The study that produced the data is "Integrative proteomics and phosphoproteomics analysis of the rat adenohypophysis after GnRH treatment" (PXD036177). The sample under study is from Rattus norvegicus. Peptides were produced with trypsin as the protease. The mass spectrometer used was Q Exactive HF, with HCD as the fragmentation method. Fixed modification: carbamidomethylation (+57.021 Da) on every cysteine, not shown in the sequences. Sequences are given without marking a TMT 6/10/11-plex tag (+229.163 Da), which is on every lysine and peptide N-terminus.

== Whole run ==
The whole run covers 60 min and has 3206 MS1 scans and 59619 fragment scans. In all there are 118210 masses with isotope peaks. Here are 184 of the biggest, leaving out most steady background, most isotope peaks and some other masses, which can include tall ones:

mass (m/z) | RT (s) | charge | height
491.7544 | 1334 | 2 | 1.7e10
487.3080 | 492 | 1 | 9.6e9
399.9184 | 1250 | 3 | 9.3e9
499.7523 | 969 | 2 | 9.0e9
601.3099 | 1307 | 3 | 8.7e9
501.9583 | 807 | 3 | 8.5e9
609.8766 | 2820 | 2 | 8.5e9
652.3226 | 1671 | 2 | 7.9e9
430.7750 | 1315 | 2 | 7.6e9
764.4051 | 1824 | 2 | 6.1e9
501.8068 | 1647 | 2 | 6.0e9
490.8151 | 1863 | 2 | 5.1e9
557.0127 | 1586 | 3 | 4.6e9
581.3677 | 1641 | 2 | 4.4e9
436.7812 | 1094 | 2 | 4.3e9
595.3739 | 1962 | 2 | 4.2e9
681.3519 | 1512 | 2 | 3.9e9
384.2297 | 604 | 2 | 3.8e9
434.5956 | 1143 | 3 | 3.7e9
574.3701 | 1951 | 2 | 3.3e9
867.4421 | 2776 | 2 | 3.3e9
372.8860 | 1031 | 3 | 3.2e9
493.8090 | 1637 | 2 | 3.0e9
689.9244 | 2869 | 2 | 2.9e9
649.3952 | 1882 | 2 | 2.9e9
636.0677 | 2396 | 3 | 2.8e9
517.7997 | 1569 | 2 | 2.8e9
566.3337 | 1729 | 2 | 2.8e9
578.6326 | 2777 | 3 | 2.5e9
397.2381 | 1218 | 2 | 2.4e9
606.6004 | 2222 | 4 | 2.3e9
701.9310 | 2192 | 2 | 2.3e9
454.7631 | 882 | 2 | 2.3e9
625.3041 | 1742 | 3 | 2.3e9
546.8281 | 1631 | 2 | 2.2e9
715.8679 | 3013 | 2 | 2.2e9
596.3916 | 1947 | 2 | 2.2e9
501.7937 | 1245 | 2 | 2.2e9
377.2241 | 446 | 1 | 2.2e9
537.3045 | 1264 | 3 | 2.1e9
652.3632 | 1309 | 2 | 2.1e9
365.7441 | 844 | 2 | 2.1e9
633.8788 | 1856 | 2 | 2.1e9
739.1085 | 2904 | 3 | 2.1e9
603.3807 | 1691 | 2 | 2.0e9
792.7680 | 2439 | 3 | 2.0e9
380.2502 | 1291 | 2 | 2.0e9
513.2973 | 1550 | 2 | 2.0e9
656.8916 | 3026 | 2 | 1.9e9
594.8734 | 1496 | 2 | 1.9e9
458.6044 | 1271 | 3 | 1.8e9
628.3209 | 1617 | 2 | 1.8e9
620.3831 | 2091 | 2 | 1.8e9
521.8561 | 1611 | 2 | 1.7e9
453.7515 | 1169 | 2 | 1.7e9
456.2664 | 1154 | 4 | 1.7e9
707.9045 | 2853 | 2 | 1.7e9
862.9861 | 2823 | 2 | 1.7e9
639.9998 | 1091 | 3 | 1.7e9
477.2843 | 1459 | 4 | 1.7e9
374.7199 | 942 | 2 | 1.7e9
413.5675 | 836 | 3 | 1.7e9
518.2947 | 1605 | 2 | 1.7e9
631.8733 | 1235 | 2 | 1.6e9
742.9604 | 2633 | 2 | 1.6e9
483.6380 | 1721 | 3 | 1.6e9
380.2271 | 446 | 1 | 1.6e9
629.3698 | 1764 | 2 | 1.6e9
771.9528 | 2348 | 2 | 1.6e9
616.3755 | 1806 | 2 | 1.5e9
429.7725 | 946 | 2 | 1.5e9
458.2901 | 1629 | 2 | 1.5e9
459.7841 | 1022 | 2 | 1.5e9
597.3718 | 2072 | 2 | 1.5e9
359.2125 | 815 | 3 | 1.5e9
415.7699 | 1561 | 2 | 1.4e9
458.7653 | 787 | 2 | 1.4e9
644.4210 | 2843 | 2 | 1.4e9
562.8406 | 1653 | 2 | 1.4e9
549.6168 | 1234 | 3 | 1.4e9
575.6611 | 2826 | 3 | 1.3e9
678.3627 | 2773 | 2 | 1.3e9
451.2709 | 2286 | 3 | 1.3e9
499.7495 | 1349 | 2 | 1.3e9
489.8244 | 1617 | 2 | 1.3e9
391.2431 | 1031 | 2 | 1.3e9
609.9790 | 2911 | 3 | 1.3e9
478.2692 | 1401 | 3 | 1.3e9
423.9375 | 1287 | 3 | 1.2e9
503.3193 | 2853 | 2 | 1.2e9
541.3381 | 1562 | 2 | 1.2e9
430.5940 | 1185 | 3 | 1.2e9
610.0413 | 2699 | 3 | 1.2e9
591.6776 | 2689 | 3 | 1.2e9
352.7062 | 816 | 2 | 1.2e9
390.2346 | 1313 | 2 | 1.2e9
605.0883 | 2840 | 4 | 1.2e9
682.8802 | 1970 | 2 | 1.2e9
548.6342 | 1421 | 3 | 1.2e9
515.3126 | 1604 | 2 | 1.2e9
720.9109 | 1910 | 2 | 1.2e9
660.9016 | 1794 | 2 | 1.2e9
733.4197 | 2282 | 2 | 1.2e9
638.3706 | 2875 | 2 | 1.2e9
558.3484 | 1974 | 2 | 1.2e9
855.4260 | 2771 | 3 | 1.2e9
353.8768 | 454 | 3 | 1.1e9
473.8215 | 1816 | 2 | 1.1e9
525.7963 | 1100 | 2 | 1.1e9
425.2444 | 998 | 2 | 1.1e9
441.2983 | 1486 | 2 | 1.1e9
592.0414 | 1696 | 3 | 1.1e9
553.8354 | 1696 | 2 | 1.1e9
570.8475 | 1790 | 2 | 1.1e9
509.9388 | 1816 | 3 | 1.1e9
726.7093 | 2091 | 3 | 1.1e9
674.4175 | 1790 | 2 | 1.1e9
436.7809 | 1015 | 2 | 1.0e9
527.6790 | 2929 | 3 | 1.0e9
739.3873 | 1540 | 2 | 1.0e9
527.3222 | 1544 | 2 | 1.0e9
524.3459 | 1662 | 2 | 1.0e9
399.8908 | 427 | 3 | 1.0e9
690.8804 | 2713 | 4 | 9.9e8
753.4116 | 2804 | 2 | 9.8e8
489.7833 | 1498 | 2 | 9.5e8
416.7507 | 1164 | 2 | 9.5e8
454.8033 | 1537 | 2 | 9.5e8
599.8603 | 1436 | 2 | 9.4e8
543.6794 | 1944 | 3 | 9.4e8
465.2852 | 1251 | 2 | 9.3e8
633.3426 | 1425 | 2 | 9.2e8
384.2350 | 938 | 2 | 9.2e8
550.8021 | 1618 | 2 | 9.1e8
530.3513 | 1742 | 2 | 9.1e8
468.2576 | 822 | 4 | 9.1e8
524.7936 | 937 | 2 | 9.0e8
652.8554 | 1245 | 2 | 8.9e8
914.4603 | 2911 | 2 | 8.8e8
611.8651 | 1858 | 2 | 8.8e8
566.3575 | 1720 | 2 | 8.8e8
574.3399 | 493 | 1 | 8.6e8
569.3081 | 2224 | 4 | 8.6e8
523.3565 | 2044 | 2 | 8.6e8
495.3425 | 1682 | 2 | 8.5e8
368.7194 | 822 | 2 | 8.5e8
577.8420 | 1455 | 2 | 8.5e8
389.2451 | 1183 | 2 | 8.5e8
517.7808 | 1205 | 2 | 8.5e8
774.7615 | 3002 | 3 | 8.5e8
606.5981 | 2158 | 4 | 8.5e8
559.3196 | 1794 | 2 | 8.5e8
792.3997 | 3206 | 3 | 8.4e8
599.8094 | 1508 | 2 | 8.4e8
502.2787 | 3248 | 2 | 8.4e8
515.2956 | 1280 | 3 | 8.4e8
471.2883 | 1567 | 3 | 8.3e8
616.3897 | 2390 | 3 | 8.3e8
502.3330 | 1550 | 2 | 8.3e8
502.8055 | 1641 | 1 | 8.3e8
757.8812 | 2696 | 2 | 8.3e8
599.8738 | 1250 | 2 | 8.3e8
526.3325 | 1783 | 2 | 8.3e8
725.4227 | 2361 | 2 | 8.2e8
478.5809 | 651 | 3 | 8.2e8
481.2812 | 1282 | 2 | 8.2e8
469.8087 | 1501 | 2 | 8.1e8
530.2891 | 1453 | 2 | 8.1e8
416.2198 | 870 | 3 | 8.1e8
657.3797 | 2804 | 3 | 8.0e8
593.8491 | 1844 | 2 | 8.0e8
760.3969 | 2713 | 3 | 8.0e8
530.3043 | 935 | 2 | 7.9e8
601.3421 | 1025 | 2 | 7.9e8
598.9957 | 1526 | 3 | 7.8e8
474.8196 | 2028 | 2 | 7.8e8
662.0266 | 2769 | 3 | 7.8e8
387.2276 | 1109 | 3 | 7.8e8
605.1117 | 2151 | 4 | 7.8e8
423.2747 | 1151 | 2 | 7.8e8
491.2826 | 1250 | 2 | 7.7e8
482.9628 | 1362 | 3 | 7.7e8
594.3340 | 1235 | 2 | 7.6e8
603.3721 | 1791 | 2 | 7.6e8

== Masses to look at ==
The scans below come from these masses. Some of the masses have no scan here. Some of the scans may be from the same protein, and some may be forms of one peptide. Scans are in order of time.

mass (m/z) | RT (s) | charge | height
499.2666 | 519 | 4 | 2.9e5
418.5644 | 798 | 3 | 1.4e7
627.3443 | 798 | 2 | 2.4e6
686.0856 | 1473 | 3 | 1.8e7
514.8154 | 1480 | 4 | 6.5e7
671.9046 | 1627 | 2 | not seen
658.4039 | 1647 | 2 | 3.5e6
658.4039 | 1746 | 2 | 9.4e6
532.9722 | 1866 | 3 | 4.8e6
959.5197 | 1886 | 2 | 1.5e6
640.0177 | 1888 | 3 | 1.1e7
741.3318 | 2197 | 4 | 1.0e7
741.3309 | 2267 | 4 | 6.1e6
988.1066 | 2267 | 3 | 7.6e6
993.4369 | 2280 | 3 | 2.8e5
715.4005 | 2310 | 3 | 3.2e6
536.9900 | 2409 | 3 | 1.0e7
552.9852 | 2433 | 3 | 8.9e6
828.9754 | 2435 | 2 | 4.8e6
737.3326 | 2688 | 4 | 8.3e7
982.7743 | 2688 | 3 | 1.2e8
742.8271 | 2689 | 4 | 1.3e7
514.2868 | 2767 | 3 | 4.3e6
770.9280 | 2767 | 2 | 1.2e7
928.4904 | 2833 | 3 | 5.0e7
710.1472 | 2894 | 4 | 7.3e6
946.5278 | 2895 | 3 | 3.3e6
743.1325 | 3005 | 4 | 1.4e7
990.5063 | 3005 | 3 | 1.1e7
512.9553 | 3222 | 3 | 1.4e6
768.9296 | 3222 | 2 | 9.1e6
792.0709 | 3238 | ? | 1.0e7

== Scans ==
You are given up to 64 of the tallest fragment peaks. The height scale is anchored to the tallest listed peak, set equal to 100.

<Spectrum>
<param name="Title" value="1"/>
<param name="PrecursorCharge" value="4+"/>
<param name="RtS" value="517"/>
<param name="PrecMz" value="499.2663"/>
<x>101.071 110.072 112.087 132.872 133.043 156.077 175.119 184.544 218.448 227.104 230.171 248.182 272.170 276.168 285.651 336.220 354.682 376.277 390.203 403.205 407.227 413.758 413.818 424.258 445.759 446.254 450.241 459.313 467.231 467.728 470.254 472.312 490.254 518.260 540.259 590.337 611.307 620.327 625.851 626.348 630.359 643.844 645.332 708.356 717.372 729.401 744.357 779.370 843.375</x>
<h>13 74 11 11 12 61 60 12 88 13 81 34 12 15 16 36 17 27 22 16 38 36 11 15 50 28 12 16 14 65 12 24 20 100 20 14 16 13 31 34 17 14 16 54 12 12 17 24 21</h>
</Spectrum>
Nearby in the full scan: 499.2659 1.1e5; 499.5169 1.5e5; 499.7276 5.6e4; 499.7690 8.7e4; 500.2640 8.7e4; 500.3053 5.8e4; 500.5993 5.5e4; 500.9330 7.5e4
Putative peptide: CQPEANKPAHNNR [confident]
Annotation:
imm(Q)	101.071
imm(H)	110.072
imm(R-17)	112.087
imm(C(cam))	133.043
y1	175.119
cleaved tag	230.171
y6^2+	354.682
b1	390.203
y3	403.205
b2	518.260
y4	540.259
y8^2+	590.337
y5	611.307
y9^2+	625.851
y9^2+ M+1	626.348
b7^2+	643.844
y6	708.356
b4	744.357

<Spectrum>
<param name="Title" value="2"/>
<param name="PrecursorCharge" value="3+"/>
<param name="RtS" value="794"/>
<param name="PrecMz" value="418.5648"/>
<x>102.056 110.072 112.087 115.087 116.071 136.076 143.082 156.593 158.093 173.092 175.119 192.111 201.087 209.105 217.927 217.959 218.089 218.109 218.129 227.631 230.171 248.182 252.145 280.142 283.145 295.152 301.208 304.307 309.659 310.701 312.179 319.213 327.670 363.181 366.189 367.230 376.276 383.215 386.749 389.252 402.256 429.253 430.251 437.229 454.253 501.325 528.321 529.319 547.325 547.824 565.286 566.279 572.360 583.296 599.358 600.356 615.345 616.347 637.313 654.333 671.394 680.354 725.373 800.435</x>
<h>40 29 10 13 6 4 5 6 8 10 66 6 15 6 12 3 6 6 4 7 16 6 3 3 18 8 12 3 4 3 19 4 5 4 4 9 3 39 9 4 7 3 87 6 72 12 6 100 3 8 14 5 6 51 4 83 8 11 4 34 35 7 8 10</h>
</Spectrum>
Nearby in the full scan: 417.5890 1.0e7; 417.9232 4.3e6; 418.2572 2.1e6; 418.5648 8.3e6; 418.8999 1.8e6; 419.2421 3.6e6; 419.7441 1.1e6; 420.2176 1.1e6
Putative peptide: AEVAAEAAHR [confident]
Annotation:
imm(E)	102.056
imm(H)	110.072
imm(R-17)	112.087
int. AA-28	115.087
int. AA	143.082
y2^2+	156.593
y1-17	158.093
int. AE-28	173.092
y1	175.119
y3^2+	192.111
int. AE	201.087
int. AH	209.105
y4^2+	227.631
cleaved tag	230.171
int. AAH	280.142
y5-18^2+	283.145
y2-17	295.152
b1	301.208
y2	312.179
y6^2+	327.670
y3-17	366.189
y3	383.215
a2	402.256
b2	430.251
y4-17	437.229
y4	454.253
a3	501.325
b3	529.319
y5-18	565.286
a4	572.360
y5	583.296
b4	600.356
y6	654.333
b5	671.394
y7	725.373
b6	800.435

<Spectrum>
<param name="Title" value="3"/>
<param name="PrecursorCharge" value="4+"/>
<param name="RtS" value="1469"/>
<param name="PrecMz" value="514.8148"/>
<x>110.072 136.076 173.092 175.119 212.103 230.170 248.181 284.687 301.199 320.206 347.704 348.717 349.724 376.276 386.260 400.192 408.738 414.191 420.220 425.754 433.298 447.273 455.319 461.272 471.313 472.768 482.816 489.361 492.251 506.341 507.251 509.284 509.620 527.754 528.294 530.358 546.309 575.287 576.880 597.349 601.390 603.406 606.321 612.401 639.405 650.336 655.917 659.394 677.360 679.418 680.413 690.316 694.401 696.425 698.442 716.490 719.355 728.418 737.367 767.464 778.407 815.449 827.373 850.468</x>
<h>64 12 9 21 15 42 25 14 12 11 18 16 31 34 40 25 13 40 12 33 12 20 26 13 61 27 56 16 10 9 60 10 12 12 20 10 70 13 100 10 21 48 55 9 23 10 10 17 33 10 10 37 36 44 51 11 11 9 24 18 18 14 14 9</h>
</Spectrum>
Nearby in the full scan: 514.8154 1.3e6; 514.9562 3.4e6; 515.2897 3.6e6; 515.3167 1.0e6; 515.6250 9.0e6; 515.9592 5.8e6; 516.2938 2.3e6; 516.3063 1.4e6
Putative peptide: AASSISSAPKPPAGK [confident]
Annotation:
cleaved tag	230.170
y4^2+	301.199
y5^2+	349.724
y1	376.276
y2	433.298
b4-18	528.294
b4	546.309
y7^2+	576.880
y4	601.390
y8^2+	612.401
y9^2+	655.917
b5	659.394
y5	698.442
b7-18	815.449

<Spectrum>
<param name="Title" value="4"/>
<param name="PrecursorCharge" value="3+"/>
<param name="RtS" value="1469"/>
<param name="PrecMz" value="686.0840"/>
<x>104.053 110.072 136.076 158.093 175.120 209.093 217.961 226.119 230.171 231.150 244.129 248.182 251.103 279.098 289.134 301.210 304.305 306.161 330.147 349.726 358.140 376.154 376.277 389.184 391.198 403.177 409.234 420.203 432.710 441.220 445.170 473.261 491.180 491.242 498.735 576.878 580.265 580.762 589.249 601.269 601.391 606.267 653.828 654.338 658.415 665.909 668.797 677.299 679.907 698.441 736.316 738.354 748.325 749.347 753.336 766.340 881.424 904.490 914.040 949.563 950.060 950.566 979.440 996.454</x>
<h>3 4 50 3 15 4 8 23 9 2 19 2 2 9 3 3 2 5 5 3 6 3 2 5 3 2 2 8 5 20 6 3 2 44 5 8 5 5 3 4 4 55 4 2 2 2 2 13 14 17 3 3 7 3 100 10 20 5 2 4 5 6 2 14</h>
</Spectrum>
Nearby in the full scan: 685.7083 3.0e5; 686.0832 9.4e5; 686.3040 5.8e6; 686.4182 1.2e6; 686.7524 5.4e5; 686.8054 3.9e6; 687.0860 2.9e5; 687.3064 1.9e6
The same neutral mass as scan 3, in a different charge state and at about the same time. Recurring here: scan 3's y1, y4, y5, y5^2+ and y7^2+.
Putative peptide: AASSISSAPKPPAGK [probable]
Annotation:
cleaved tag	230.171
b1	301.210
y5^2+	349.726
y1	376.277
y7^2+	576.878
y4	601.391
b10^2+	679.907
y5	698.441
b8	904.490

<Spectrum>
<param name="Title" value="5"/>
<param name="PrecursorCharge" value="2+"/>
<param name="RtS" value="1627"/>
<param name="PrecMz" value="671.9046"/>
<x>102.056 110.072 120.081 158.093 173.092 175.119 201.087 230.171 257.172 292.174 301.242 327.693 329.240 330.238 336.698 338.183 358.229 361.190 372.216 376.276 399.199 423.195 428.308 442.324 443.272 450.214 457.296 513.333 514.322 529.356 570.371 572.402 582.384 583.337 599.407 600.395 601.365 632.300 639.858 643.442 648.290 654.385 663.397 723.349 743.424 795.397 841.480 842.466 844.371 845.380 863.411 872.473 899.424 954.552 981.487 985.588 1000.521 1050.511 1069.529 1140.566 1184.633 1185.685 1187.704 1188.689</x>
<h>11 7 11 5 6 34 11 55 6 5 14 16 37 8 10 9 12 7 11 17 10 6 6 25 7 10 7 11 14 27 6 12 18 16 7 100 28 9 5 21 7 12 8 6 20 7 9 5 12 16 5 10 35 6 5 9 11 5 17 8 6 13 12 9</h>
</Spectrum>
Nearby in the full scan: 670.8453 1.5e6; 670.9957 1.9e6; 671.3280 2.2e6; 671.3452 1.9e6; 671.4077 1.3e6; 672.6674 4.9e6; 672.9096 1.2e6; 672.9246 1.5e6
Putative peptide: QVQNAAITLR [probable]
Annotation:
y1-17	158.093
y1	175.119
cleaved tag	230.171
a1	330.238
b1	358.229
b2	457.296
prec-17^2+	663.397
b6	841.480
b7	954.552
y9	985.588

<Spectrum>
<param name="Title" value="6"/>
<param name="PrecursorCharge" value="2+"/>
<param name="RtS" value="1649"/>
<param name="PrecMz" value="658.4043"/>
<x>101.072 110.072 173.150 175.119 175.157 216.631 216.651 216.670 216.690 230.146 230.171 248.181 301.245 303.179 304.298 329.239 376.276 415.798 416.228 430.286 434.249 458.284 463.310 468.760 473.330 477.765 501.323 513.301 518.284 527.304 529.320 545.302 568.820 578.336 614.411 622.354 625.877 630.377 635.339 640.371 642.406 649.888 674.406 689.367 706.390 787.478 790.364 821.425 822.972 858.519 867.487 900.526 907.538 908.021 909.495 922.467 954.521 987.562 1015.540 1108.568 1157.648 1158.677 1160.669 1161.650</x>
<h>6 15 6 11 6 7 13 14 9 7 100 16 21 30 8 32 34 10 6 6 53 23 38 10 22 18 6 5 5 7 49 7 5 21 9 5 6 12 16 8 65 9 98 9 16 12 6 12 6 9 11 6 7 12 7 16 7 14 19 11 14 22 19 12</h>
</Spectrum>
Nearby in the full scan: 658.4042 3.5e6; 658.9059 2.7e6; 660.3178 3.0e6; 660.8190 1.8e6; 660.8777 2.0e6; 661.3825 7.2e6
Putative peptide: VEAIPNSK [confident]
Annotation:
cleaved tag	230.171
a1	301.245
b1	329.239
y1	376.276
a2	430.286
b2	458.284
y2	463.310
a3	501.323
b3	529.320
a4	614.411
b4	642.406
prec-17^2+	649.888
y4	674.406
y5	787.478
y6	858.519
y7	987.562

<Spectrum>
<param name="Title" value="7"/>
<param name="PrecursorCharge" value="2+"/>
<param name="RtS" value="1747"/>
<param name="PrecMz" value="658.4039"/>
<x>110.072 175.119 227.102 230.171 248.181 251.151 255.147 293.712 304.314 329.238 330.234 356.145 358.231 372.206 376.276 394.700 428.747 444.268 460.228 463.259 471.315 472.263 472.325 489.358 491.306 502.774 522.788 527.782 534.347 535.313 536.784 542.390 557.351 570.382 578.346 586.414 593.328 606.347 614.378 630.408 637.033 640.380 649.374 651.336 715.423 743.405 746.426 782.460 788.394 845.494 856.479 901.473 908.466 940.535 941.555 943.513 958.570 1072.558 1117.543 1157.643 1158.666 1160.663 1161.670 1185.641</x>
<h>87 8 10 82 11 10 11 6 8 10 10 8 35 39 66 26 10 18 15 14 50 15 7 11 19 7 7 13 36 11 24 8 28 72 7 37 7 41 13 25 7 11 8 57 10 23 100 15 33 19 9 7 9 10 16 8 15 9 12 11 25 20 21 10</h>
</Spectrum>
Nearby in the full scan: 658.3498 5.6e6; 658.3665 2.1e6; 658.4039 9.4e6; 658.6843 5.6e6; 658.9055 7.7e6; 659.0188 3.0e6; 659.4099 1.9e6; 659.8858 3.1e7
Putative peptide: QLVPDASK [confident]
Annotation:
cleaved tag	230.171
a1	330.234
b1	358.231
y1	376.276
b2	471.315
y3	534.347
a3	542.390
b3	570.382
y4	649.374
y5	746.426
b5	782.460
y6	845.494
b7	940.535
y7-17	941.555
y7	958.570

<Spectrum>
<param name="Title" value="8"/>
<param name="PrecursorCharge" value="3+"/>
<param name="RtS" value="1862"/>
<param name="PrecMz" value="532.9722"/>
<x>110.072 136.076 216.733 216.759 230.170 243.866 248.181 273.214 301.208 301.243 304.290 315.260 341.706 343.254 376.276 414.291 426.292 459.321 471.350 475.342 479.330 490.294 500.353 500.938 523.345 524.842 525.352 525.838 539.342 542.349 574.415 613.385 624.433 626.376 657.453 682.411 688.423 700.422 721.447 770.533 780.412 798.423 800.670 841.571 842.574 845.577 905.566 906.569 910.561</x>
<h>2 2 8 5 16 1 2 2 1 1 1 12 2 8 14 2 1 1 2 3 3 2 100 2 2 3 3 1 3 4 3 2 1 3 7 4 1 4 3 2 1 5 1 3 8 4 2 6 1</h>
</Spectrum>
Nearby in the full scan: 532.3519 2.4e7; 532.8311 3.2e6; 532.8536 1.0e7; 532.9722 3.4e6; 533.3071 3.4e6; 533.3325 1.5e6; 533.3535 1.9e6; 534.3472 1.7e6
Putative peptide: none found

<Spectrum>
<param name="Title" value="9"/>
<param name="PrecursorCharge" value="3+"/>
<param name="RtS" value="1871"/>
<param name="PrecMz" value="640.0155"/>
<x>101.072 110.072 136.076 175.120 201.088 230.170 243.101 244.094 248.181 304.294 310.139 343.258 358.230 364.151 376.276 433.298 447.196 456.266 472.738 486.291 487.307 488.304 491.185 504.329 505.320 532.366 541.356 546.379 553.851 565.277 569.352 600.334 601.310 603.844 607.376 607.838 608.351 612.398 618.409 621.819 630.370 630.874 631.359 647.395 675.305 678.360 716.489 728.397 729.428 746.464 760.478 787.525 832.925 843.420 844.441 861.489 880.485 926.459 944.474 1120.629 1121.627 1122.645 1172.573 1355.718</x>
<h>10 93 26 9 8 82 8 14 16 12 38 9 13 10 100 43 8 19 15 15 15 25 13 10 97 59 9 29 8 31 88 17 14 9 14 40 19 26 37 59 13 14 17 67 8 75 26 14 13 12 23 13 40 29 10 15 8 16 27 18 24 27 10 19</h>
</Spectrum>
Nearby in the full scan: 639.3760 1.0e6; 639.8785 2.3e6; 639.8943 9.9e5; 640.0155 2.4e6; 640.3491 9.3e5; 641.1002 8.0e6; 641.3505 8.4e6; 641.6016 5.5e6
Putative peptide: QQNQDTLDQLEK [confident]
Annotation:
imm(Q)	101.072
cleaved tag	230.170
b1	358.230
y1	376.276
b2	486.291
y2-18	487.307
y2	505.320
b3	600.334
y3	618.409
b4	728.397
y4-17	729.428
y4	746.464
b5	843.420
y5	861.489
b6-18	926.459
b6	944.474
b8	1172.573

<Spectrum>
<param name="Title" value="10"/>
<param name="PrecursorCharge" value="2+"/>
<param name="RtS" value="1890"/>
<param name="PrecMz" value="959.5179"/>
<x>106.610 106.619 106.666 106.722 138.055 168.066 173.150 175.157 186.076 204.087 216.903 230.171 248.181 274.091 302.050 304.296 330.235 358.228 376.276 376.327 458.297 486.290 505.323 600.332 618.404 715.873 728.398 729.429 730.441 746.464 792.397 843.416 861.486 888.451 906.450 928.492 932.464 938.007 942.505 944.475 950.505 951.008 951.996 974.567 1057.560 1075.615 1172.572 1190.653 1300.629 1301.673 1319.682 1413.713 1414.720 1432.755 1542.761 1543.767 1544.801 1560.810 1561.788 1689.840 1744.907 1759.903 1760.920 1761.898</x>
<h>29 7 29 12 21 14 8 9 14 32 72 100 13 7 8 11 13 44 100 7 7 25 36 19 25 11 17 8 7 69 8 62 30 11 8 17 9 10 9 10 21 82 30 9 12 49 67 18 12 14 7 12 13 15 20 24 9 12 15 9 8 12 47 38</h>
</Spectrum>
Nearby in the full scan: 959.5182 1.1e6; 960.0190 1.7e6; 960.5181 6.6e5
Same neutral mass as scan 9, in a different charge state and at about the same time. Shared peaks include that scan's b5, b6, b8, y1, y2, y3, y4 and y5.
Putative peptide: QQNQDTLDQLEK [confident]
Annotation:
cleaved tag	230.171
a1	330.235
b1	358.228
y1	376.276
a2	458.297
b2	486.290
y2	505.323
b3	600.332
y3	618.404
b4	728.398
y4-17	729.429
y4	746.464
b5	843.416
y5	861.486
b6	944.475
prec-18^2+	950.505
prec-17^2+	951.008
y6	974.567
b7	1057.560
y7	1075.615
b8	1172.572
y8	1190.653
b9	1300.629
y9-17	1301.673
b10	1413.713
y10-18	1414.720
y10	1432.755
b11	1542.761
y11-17	1543.767
y11	1560.810

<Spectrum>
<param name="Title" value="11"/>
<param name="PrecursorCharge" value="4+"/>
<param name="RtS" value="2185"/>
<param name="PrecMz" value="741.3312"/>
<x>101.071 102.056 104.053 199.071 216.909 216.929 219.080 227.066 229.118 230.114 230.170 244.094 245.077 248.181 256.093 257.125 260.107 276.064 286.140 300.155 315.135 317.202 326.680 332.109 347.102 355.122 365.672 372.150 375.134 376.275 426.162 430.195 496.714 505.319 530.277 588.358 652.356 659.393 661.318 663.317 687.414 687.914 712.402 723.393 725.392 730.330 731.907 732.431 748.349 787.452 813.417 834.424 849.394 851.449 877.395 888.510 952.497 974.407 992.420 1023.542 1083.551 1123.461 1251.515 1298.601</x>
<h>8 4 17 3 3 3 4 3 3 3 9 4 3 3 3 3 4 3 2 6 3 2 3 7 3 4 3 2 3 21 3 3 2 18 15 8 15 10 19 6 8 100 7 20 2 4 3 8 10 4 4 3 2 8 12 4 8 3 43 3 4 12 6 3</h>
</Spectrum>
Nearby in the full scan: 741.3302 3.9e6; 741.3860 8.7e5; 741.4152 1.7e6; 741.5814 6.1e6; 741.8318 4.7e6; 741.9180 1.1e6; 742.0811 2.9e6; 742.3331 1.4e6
Putative peptide: NADMSEDMQQDAVDCATQAM(ox)EK [confident]
Annotation:
imm(Q)	101.071
imm(E)	102.056
imm(M)	104.053
int. MS	219.080
int. ED-18	227.066
int. TQ	230.114
cleaved tag	230.170
int. QD	244.094
int. ED	245.077
int. QQ	257.125
int. MQ	260.107
int. DC	276.064
int. DAV	286.140
y3^2+	326.680
int. SED	332.109
int. DCA	347.102
int. QQD	372.150
int. DMQ	375.134
y1	376.275
y2	505.319
b3	530.277
y3-64	588.358
y3	652.356
y4-64	659.393
b4	661.318
y4	723.393
b5	748.349
y5-64	787.452
y5-17	834.424
a6	849.394
y5	851.449
b6	877.395
y6	952.497
b7-18	974.407
b7	992.420
y7	1023.542
b8	1123.461
b9	1251.515
y9	1298.601

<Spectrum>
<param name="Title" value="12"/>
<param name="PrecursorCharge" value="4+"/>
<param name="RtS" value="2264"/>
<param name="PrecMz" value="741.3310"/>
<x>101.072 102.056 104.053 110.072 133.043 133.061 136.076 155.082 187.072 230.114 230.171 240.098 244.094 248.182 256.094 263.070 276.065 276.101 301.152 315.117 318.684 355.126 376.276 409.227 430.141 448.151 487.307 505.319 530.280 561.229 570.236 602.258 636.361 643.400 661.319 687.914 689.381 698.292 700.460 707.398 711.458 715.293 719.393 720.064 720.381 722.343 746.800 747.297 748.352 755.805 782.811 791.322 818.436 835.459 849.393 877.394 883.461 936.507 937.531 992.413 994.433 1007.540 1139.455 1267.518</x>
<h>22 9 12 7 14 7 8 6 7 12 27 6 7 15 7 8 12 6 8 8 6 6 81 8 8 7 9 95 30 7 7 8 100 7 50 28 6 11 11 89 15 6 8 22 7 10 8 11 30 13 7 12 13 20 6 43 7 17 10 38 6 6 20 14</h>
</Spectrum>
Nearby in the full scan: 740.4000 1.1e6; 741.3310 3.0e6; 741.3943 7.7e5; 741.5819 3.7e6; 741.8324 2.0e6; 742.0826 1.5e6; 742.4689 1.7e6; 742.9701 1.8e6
Same precursor as scan 11. A modification may sit on another residue here, which would move the fragments between the two sites. Recurring here: that scan's b3, b4, b5, b6, b7, y1 and y2.
Putative peptide: NADMSEDM(ox)QQDAVDCATQAMEK [confident]
Annotation:
imm(Q)	101.072
imm(E)	102.056
imm(M)	104.053
imm(C(cam))	133.043
int. AD	187.072
int. TQ	230.114
cleaved tag	230.171
int. QD	244.094
int. DM(ox)	263.070
int. DC	276.065
int. M(ox)Q	276.101
int. ATQ	301.152
y3^2+	318.684
y1	376.276
y5-18^2+	409.227
int. DCAT	448.151
y2-18	487.307
y2	505.319
b3	530.280
y3	636.361
b4	661.319
y4-18	689.381
y4	707.398
b5	748.352
y5-17	818.436
y5	835.459
b6	877.394
y6	936.507
b7	992.413
y7	1007.540
b8	1139.455
b9	1267.518

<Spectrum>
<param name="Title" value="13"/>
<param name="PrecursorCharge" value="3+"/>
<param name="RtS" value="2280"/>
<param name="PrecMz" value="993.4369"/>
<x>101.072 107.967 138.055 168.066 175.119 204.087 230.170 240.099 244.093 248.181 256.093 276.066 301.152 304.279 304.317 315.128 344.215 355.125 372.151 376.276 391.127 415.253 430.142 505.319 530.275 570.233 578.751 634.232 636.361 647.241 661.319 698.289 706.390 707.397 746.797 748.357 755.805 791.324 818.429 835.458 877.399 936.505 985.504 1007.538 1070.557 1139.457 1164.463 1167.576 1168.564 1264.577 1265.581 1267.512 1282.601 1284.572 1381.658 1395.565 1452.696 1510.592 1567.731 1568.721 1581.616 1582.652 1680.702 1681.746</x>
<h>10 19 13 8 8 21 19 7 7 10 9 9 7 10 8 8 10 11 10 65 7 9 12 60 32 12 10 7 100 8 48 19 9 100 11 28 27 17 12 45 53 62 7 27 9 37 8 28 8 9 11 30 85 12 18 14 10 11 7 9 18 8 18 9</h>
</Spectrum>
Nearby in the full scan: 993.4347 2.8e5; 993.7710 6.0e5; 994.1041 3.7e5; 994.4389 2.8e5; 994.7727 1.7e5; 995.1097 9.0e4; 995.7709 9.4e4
Against scan 11, this peptide measures about 15.99 Da heavier. Recurring here: scan 11's b3, y1 and y2.
Putative peptide: NADM(ox)SEDM(ox)QQDAVDCATQAMEK [confident]
Annotation:
imm(Q)	101.072
cleaved tag	230.170
int. QD	244.093
int. DC	276.066
int. ATQ	301.152
int. QDA	315.128
b1	344.215
int. QQD	372.151
y1	376.276
int. DM(ox)Q	391.127
b2	415.253
y2	505.319
b3	530.275
y3	636.361
y4	707.397
y5-17	818.429
y5	835.458
y6	936.505
y7	1007.538
y8	1167.576
y9-18	1264.577
y9-17	1265.581
y9	1282.601
y10	1381.658
y11	1452.696
y12	1567.731
y12 M+1	1568.721

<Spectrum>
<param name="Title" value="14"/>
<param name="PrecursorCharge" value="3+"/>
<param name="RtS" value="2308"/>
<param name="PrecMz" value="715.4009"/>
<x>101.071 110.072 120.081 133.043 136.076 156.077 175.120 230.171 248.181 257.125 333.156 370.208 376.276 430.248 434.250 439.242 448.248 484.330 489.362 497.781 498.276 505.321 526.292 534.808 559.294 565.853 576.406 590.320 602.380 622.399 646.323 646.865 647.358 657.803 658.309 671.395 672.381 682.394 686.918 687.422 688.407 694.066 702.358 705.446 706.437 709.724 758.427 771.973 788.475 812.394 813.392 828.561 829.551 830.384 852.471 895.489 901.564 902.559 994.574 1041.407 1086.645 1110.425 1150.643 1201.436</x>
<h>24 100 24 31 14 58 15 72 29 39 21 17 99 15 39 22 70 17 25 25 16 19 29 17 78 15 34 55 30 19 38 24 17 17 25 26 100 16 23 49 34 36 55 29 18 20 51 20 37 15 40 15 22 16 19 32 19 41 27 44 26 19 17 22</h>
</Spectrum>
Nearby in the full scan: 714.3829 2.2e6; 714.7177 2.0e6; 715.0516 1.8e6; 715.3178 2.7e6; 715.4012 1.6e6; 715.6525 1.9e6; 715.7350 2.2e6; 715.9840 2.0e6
Putative peptide: AQLESHVGQLM(ox)ESLK [confident]
Annotation:
imm(Q)	101.071
imm(H)	110.072
cleaved tag	230.171
y1	376.276
b6-18^2+	439.242
b6^2+	448.248
y2	489.362
b7^2+	497.781
b8^2+	526.292
b9^2+	590.320
b10^2+	646.865
b4	671.395
y4-18	687.422
y4-17	688.407
prec-64^3+	694.066
prec-17^3+	709.724
b5	758.427
y5-64	788.475
y5	852.471
b6	895.489
y6-64	901.564
y8-64	1086.645
y8	1150.643

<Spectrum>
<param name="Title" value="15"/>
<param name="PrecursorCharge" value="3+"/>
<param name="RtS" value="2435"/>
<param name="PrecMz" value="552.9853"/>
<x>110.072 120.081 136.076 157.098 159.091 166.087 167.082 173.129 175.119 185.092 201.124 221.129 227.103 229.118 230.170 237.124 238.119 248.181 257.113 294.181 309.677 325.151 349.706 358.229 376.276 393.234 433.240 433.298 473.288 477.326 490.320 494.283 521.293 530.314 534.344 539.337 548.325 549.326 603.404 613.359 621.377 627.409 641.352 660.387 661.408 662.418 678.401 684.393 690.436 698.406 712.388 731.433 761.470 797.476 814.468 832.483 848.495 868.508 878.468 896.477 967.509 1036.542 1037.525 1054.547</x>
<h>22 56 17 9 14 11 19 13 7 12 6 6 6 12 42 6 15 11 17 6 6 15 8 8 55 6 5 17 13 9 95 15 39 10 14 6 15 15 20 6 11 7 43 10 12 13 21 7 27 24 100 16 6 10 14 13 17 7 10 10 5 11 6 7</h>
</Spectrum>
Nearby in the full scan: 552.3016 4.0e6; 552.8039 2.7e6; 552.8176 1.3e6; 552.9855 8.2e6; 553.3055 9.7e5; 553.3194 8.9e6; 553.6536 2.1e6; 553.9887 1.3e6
Putative peptide: YTFAPSASLNK [confident]
Annotation:
imm(F)	120.081
imm(Y)	136.076
int. PS-28	157.098
int. PS-18	167.082
int. SL-28	173.129
int. PS	185.092
int. SL	201.124
cleaved tag	230.170
y1	376.276
b1	393.234
y2	490.320
b2	494.283
y3	603.404
a3	613.359
b3	641.352
a4	684.393
y4	690.436
b4	712.388
y5	761.470
b6-18	878.468
b6	896.477
b7	967.509
b8	1054.547

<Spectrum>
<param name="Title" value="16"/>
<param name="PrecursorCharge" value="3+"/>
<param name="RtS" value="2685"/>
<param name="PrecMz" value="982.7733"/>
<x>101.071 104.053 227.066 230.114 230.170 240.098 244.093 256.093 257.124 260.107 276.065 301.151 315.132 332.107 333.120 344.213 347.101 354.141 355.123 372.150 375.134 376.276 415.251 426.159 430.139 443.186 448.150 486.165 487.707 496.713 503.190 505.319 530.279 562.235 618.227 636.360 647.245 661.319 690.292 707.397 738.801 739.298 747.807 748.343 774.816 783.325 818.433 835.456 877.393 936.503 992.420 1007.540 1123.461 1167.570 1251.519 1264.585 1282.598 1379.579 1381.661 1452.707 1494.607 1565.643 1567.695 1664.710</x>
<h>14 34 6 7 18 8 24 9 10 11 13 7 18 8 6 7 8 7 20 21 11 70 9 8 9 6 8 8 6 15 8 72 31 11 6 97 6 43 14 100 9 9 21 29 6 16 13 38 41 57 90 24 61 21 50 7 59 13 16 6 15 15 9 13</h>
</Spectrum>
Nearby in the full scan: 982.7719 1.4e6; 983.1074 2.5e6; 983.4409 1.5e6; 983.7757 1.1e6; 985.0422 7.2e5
Against scan 12, this peptide measures about 16.00 Da lighter. The peaks in common include scan 12's b7, y1, y2, y3, y4, y5, y6 and y7. Shifted by that mass: that scan's b8 to 1123.461, b9 to 1251.519.
Putative peptide: NADMSEDMQQDAVDCATQAMEK [confident]
Annotation:
imm(Q)	101.071
imm(M)	104.053
int. TQ	230.114
cleaved tag	230.170
int. QD	244.093
int. QQ	257.124
int. MQ	260.107
int. DC	276.065
int. ATQ	301.151
int. QDA	315.132
int. SED	332.107
int. CAT	333.120
b1	344.213
int. DCA	347.101
int. QQD	372.150
int. DMQ	375.134
y1	376.276
b2	415.251
int. QQDA	443.186
int. DCAT	448.150
int. DMQQ	503.190
y2	505.319
b3	530.279
y3	636.360
b4	661.319
y4	707.397
y5-17	818.433
y5	835.456
b6	877.393
y6	936.503
b7	992.420
y7	1007.540
b8	1123.461
y8	1167.570
b9	1251.519
y9-18	1264.585
y9	1282.598
b10	1379.579
y10	1381.661
y11	1452.707
b11	1494.607
b12	1565.643
b13	1664.710

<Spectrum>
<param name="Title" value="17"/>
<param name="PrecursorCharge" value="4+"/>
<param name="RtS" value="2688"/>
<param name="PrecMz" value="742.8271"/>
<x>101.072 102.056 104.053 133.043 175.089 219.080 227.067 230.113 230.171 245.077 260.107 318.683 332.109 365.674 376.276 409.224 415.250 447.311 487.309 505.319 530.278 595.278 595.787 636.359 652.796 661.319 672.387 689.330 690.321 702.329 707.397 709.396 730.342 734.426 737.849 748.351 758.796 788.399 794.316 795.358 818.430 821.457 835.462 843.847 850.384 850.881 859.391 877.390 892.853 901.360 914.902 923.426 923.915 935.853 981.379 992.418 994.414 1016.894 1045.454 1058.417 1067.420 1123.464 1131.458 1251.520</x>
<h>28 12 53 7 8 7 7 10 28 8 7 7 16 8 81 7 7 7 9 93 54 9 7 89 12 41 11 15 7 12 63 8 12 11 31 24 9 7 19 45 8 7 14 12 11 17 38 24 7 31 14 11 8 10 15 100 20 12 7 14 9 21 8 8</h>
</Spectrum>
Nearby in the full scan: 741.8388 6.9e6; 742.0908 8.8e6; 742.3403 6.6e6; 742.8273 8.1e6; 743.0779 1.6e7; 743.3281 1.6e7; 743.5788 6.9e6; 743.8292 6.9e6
Putative peptide: no peptide assigned

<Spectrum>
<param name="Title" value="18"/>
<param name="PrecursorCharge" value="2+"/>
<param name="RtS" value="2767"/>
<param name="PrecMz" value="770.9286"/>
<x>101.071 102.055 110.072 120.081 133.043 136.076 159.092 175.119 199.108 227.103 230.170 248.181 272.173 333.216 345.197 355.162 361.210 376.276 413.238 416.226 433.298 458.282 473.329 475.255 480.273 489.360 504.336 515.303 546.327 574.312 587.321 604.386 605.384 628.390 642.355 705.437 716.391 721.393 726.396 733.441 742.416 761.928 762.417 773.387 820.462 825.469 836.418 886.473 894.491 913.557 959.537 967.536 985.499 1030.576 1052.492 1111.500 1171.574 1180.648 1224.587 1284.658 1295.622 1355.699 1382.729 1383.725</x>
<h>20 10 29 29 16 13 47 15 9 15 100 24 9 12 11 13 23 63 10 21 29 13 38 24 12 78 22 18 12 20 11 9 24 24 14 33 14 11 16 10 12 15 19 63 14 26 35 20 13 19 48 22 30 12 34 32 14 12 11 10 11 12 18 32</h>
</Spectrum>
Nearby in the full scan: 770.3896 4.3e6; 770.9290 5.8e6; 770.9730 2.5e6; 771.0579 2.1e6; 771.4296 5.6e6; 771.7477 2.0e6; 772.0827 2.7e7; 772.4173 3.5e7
Putative peptide: MNVFDTDLK [confident]
Annotation:
imm(F)	120.081
cleaved tag	230.170
a1	333.216
b1	361.210
y1	376.276
b2	475.255
y2	489.360
a3	546.327
y3	604.386
y4	705.437
b4	721.393
prec-18^2+	761.928
prec-17^2+	762.417
y5	820.462
b5	836.418
y6	967.536
b7	1052.492
y8	1180.648

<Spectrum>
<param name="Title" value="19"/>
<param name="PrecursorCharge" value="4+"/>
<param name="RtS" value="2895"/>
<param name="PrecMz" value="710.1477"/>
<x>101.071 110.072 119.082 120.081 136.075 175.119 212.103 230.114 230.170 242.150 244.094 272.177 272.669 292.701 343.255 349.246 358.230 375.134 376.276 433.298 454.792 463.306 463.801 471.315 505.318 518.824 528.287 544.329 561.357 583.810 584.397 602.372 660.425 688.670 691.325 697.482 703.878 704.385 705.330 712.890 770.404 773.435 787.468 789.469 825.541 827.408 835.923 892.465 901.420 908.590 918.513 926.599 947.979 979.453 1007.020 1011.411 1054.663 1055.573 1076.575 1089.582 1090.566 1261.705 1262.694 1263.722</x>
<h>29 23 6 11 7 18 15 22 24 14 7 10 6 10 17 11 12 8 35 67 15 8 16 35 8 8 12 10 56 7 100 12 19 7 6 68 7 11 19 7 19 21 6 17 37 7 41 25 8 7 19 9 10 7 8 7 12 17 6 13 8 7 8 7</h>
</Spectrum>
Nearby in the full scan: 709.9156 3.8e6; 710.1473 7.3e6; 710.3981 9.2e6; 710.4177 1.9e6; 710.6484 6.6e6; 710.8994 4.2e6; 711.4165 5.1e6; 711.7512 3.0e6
Putative peptide: QLLLQTQLMDQLQHEEVQGK [confident]
Annotation:
imm(Q)	101.071
imm(H)	110.072
int. QT-18	212.103
int. QT	230.114
cleaved tag	230.170
int. LQ	242.150
int. DQ	244.094
y3-17^2+	272.669
b1	358.230
int. MDQ	375.134
y1	376.276
y2	433.298
b2	471.315
y7^2+	528.287
y3-17	544.329
y3	561.357
y8-17^2+	583.810
b3	584.397
y4	660.425
b4	697.482
y10-18^2+	703.878
y10-18^2+ M+1	704.385
y10^2+	712.890
y11^2+	770.404
y5	789.469
b5	825.541
y12-17^2+	827.408
y12^2+	835.923
y13^2+	892.465
y6	918.513
y14-17^2+	947.979
y15^2+	1007.020
y7	1055.573
b16^2+	1089.582

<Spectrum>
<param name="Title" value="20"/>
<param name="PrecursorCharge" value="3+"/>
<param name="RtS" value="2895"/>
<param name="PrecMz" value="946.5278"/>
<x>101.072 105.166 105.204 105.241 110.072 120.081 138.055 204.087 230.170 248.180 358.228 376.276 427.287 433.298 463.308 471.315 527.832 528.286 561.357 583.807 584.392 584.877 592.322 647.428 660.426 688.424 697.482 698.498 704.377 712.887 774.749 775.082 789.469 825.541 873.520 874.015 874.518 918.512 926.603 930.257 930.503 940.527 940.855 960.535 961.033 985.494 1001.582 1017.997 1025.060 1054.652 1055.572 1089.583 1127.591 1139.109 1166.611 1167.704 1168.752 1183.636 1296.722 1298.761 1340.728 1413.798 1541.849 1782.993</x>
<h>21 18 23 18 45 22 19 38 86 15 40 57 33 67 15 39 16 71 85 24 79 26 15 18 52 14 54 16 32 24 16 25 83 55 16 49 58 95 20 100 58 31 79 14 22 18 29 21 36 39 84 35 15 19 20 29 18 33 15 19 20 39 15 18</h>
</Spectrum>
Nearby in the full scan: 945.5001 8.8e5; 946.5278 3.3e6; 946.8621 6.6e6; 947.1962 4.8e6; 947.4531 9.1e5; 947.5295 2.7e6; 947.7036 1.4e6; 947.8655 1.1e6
Same neutral mass as scan 19, in a different charge state and at about the same time. Shared peaks include that scan's y2, y3, y4, y5, y6, y7, y7^2+ and y10^2+.
Putative peptide: QLLLQTQLMDQLQHEEVQGK [confident]
Annotation:
imm(Q)	101.072
imm(H)	110.072
cleaved tag	230.170
b1	358.228
y1	376.276
y2	433.298
b2	471.315
y7^2+	528.286
y3	561.357
y8-17^2+	583.807
b3	584.392
y8^2+	592.322
y4	660.426
b4	697.482
y10-17^2+	704.377
y10^2+	712.887
y5	789.469
b5	825.541
y6	918.512
b6	926.603
prec-18^3+	940.527
prec-17^3+	940.855
b14^2+	960.535
b14^2+ M+1	961.033
b15^2+	1025.060
b7	1054.652
y7	1055.572
b16^2+	1089.583
y17^2+	1127.591
b17^2+	1139.109
y8-17	1166.611
y8	1183.636
y9	1296.722
b9	1298.761
b10	1413.798
b11	1541.849
b13	1782.993

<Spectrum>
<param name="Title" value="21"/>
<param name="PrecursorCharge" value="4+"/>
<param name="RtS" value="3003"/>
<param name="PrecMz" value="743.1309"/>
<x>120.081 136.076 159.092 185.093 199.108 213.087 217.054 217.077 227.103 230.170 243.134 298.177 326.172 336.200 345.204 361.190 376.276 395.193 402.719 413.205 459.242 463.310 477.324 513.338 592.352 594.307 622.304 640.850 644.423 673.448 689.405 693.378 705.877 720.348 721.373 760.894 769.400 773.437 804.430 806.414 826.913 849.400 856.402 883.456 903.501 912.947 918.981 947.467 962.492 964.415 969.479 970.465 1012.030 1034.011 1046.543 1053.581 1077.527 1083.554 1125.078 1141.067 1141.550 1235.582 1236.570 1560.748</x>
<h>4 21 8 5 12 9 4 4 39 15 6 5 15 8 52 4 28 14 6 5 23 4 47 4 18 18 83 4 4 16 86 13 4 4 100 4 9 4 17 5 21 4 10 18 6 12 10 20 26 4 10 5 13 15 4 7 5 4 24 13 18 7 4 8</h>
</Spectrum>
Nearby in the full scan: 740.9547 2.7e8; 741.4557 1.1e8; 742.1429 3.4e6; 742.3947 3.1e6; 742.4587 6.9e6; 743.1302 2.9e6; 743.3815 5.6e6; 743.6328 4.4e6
Putative peptide: DNYVPEVSALDQEIIEVDPDTK with a sodium ion in place of a proton (+21.982 Da) (unlocalised) [probable]
Annotation:
imm(Y)	136.076
int. DP-28	185.093
int. PE-28	199.108
int. DP	213.087
int. PE	227.103
cleaved tag	230.170
int. IE	243.134
int. VPE	326.172
y4-18^2+	336.200
y1	376.276
y5^2+	402.719
int. PEVS	413.205
b2	459.242
y2	477.324
y3	592.352
a3	594.307
b3	622.304
y4	689.405
a4	693.378
b4	721.373
y11-17^2+	760.894
y11^2+	769.400
y5	804.430
y12^2+	826.913
y13^2+	883.456
y6	903.501
y14^2+	918.981
b6	947.467
y15^2+	962.492
y16^2+	1012.030
b7	1046.543
y18^2+	1125.078

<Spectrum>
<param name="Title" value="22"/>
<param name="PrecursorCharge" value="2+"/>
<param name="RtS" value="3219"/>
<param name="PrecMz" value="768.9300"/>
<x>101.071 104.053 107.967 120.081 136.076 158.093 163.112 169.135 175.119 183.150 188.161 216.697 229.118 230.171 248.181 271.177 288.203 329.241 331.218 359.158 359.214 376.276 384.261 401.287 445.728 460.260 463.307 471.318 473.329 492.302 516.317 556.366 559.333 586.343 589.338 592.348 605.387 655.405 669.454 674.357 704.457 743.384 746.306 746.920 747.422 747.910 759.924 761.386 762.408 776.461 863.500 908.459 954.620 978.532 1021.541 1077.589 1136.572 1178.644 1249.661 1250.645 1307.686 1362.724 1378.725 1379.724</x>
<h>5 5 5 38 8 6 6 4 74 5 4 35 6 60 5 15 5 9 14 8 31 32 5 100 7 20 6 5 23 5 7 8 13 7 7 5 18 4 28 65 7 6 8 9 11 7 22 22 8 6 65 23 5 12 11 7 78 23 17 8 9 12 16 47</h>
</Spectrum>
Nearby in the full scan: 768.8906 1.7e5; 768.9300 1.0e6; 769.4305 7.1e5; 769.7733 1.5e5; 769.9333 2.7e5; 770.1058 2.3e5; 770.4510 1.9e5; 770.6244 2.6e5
Putative peptide: ETVDSFLDLLR [confident]
Annotation:
imm(F)	120.081
y1-17	158.093
y1	175.119
int. LD	229.118
cleaved tag	230.171
y2-17	271.177
y2	288.203
a1	331.218
b1	359.214
y3-17	384.261
y3	401.287
b2	460.260
y4	516.317
b3	559.333
b4	674.357
b5-18	743.384
prec-18^2+	759.924
b5	761.386
y6	776.461
y7	863.500
b6	908.459
y8	978.532
b7	1021.541
y9	1077.589
b8	1136.572
y10	1178.644
b9	1249.661
b10	1362.724

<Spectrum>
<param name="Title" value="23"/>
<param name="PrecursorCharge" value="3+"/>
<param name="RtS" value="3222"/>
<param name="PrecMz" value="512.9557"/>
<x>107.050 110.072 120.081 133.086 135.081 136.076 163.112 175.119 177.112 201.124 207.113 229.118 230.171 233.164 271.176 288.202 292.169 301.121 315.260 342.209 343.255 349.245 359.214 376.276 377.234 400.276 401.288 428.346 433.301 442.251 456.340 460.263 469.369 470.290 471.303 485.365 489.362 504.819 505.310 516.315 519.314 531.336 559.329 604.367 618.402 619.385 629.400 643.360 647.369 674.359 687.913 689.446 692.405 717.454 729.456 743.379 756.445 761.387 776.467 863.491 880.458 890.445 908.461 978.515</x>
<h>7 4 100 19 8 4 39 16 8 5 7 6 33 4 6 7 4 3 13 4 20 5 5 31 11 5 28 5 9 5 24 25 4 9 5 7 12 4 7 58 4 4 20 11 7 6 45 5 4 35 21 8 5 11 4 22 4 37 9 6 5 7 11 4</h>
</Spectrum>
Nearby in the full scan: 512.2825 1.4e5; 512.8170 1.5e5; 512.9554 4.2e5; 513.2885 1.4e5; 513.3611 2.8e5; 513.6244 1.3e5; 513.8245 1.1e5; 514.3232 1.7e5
Same neutral mass as scan 22, at another charge and at about the same time. Shared peaks include scan 22's b6, y1, y2, y3, y4, y6, y7 and y8.
Putative peptide: ETVDSFLDLLR [confident]
Annotation:
imm(F)	120.081
y1	175.119
int. TV	201.124
int. LD	229.118
cleaved tag	230.171
y2-17	271.176
y2	288.202
b1	359.214
y3	401.288
b2-18	442.251
b2	460.263
y4	516.315
a3	531.336
b3	559.329
y5	629.400
b4	674.359
b5-18	743.379
b5	761.387
y6	776.467
y7	863.491
a6	880.458
b6-18	890.445
b6	908.461
y8	978.515

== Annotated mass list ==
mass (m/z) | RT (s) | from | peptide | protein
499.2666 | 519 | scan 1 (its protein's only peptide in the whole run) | CQPEANKPAHNNR | Larp1b (rests on one peptide)
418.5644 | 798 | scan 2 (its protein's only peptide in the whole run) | AEVAAEAAHR | Uba7 (rests on one peptide)
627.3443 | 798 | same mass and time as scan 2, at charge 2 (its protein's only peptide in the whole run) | AEVAAEAAHR | Uba7 (rests on one peptide)
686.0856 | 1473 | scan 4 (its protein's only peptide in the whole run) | AASSISSAPKPPAGK | Map4 (rests on one peptide)
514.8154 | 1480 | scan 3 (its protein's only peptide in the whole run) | AASSISSAPKPPAGK | Map4 (rests on one peptide)
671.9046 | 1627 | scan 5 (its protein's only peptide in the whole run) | QVQNAAITLR | Morc2 (rests on one peptide)
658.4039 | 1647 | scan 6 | VEAIPNSK | Slc1a4
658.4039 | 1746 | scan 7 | QLVPDASK | Pdlim7
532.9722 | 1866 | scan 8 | not assigned | -
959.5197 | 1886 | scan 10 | QQNQDTLDQLEK | Golga2
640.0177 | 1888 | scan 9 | QQNQDTLDQLEK | Golga2
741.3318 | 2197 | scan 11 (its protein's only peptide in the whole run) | NADMSEDMQQDAVDCATQAM(ox)EK | Dynll2 (rests on one peptide)
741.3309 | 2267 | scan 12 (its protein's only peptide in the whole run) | NADMSEDM(ox)QQDAVDCATQAMEK | Dynll2 (rests on one peptide)
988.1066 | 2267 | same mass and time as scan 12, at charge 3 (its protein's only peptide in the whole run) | NADMSEDM(ox)QQDAVDCATQAMEK | Dynll2 (rests on one peptide)
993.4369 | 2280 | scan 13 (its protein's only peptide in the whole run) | NADM(ox)SEDM(ox)QQDAVDCATQAMEK | Dynll2 (rests on one peptide)
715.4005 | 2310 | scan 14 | AQLESHVGQLM(ox)ESLK | Golga2
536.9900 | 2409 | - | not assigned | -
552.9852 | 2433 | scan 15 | YTFAPSASLNK | Pdlim7
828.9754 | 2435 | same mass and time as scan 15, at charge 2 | YTFAPSASLNK | Pdlim7
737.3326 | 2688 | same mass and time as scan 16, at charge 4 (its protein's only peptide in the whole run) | NADMSEDMQQDAVDCATQAMEK | Dynll2 (rests on one peptide)
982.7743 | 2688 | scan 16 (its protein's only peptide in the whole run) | NADMSEDMQQDAVDCATQAMEK | Dynll2 (rests on one peptide)
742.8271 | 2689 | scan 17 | not assigned | -
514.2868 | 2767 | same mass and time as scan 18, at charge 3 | MNVFDTDLK | Atp2a3
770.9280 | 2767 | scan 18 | MNVFDTDLK | Atp2a3
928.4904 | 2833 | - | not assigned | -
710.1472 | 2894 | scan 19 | QLLLQTQLMDQLQHEEVQGK | Golga2
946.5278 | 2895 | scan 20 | QLLLQTQLMDQLQHEEVQGK | Golga2
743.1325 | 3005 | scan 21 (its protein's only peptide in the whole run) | DNYVPEVSALDQEIIEVDPDTK, carrying a sodium ion in place of a proton (+21.982 Da) at an undetermined site | Rps17 (rests on one peptide)
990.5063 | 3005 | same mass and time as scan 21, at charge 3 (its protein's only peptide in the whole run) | DNYVPEVSALDQEIIEVDPDTK, carrying a sodium ion in place of a proton (+21.982 Da) at an undetermined site | Rps17 (rests on one peptide)
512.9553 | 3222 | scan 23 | ETVDSFLDLLR | Slc1a4
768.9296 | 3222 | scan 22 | ETVDSFLDLLR | Slc1a4
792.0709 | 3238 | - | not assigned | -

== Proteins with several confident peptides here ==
- Scans 6, 22 and 23: 2 peptides of Amino acid transporter (Slc1a4, A6JQ21). These scans cover residues 163-173 and 491-498 of its 529 residues.
- Scans 7 and 15: 2 peptides of PDZ and LIM domain protein 7 (Pdlim7, Q9Z1Z9). These scans cover residues 104-114 and 138-145 of its 457 residues.
- Scans 9, 10, 14, 19 and 20: 3 peptides of Golgin subfamily A member 2 (Golga2, Q62839). These scans cover residues 185-196, 373-387 and 646-665 of its 998 residues.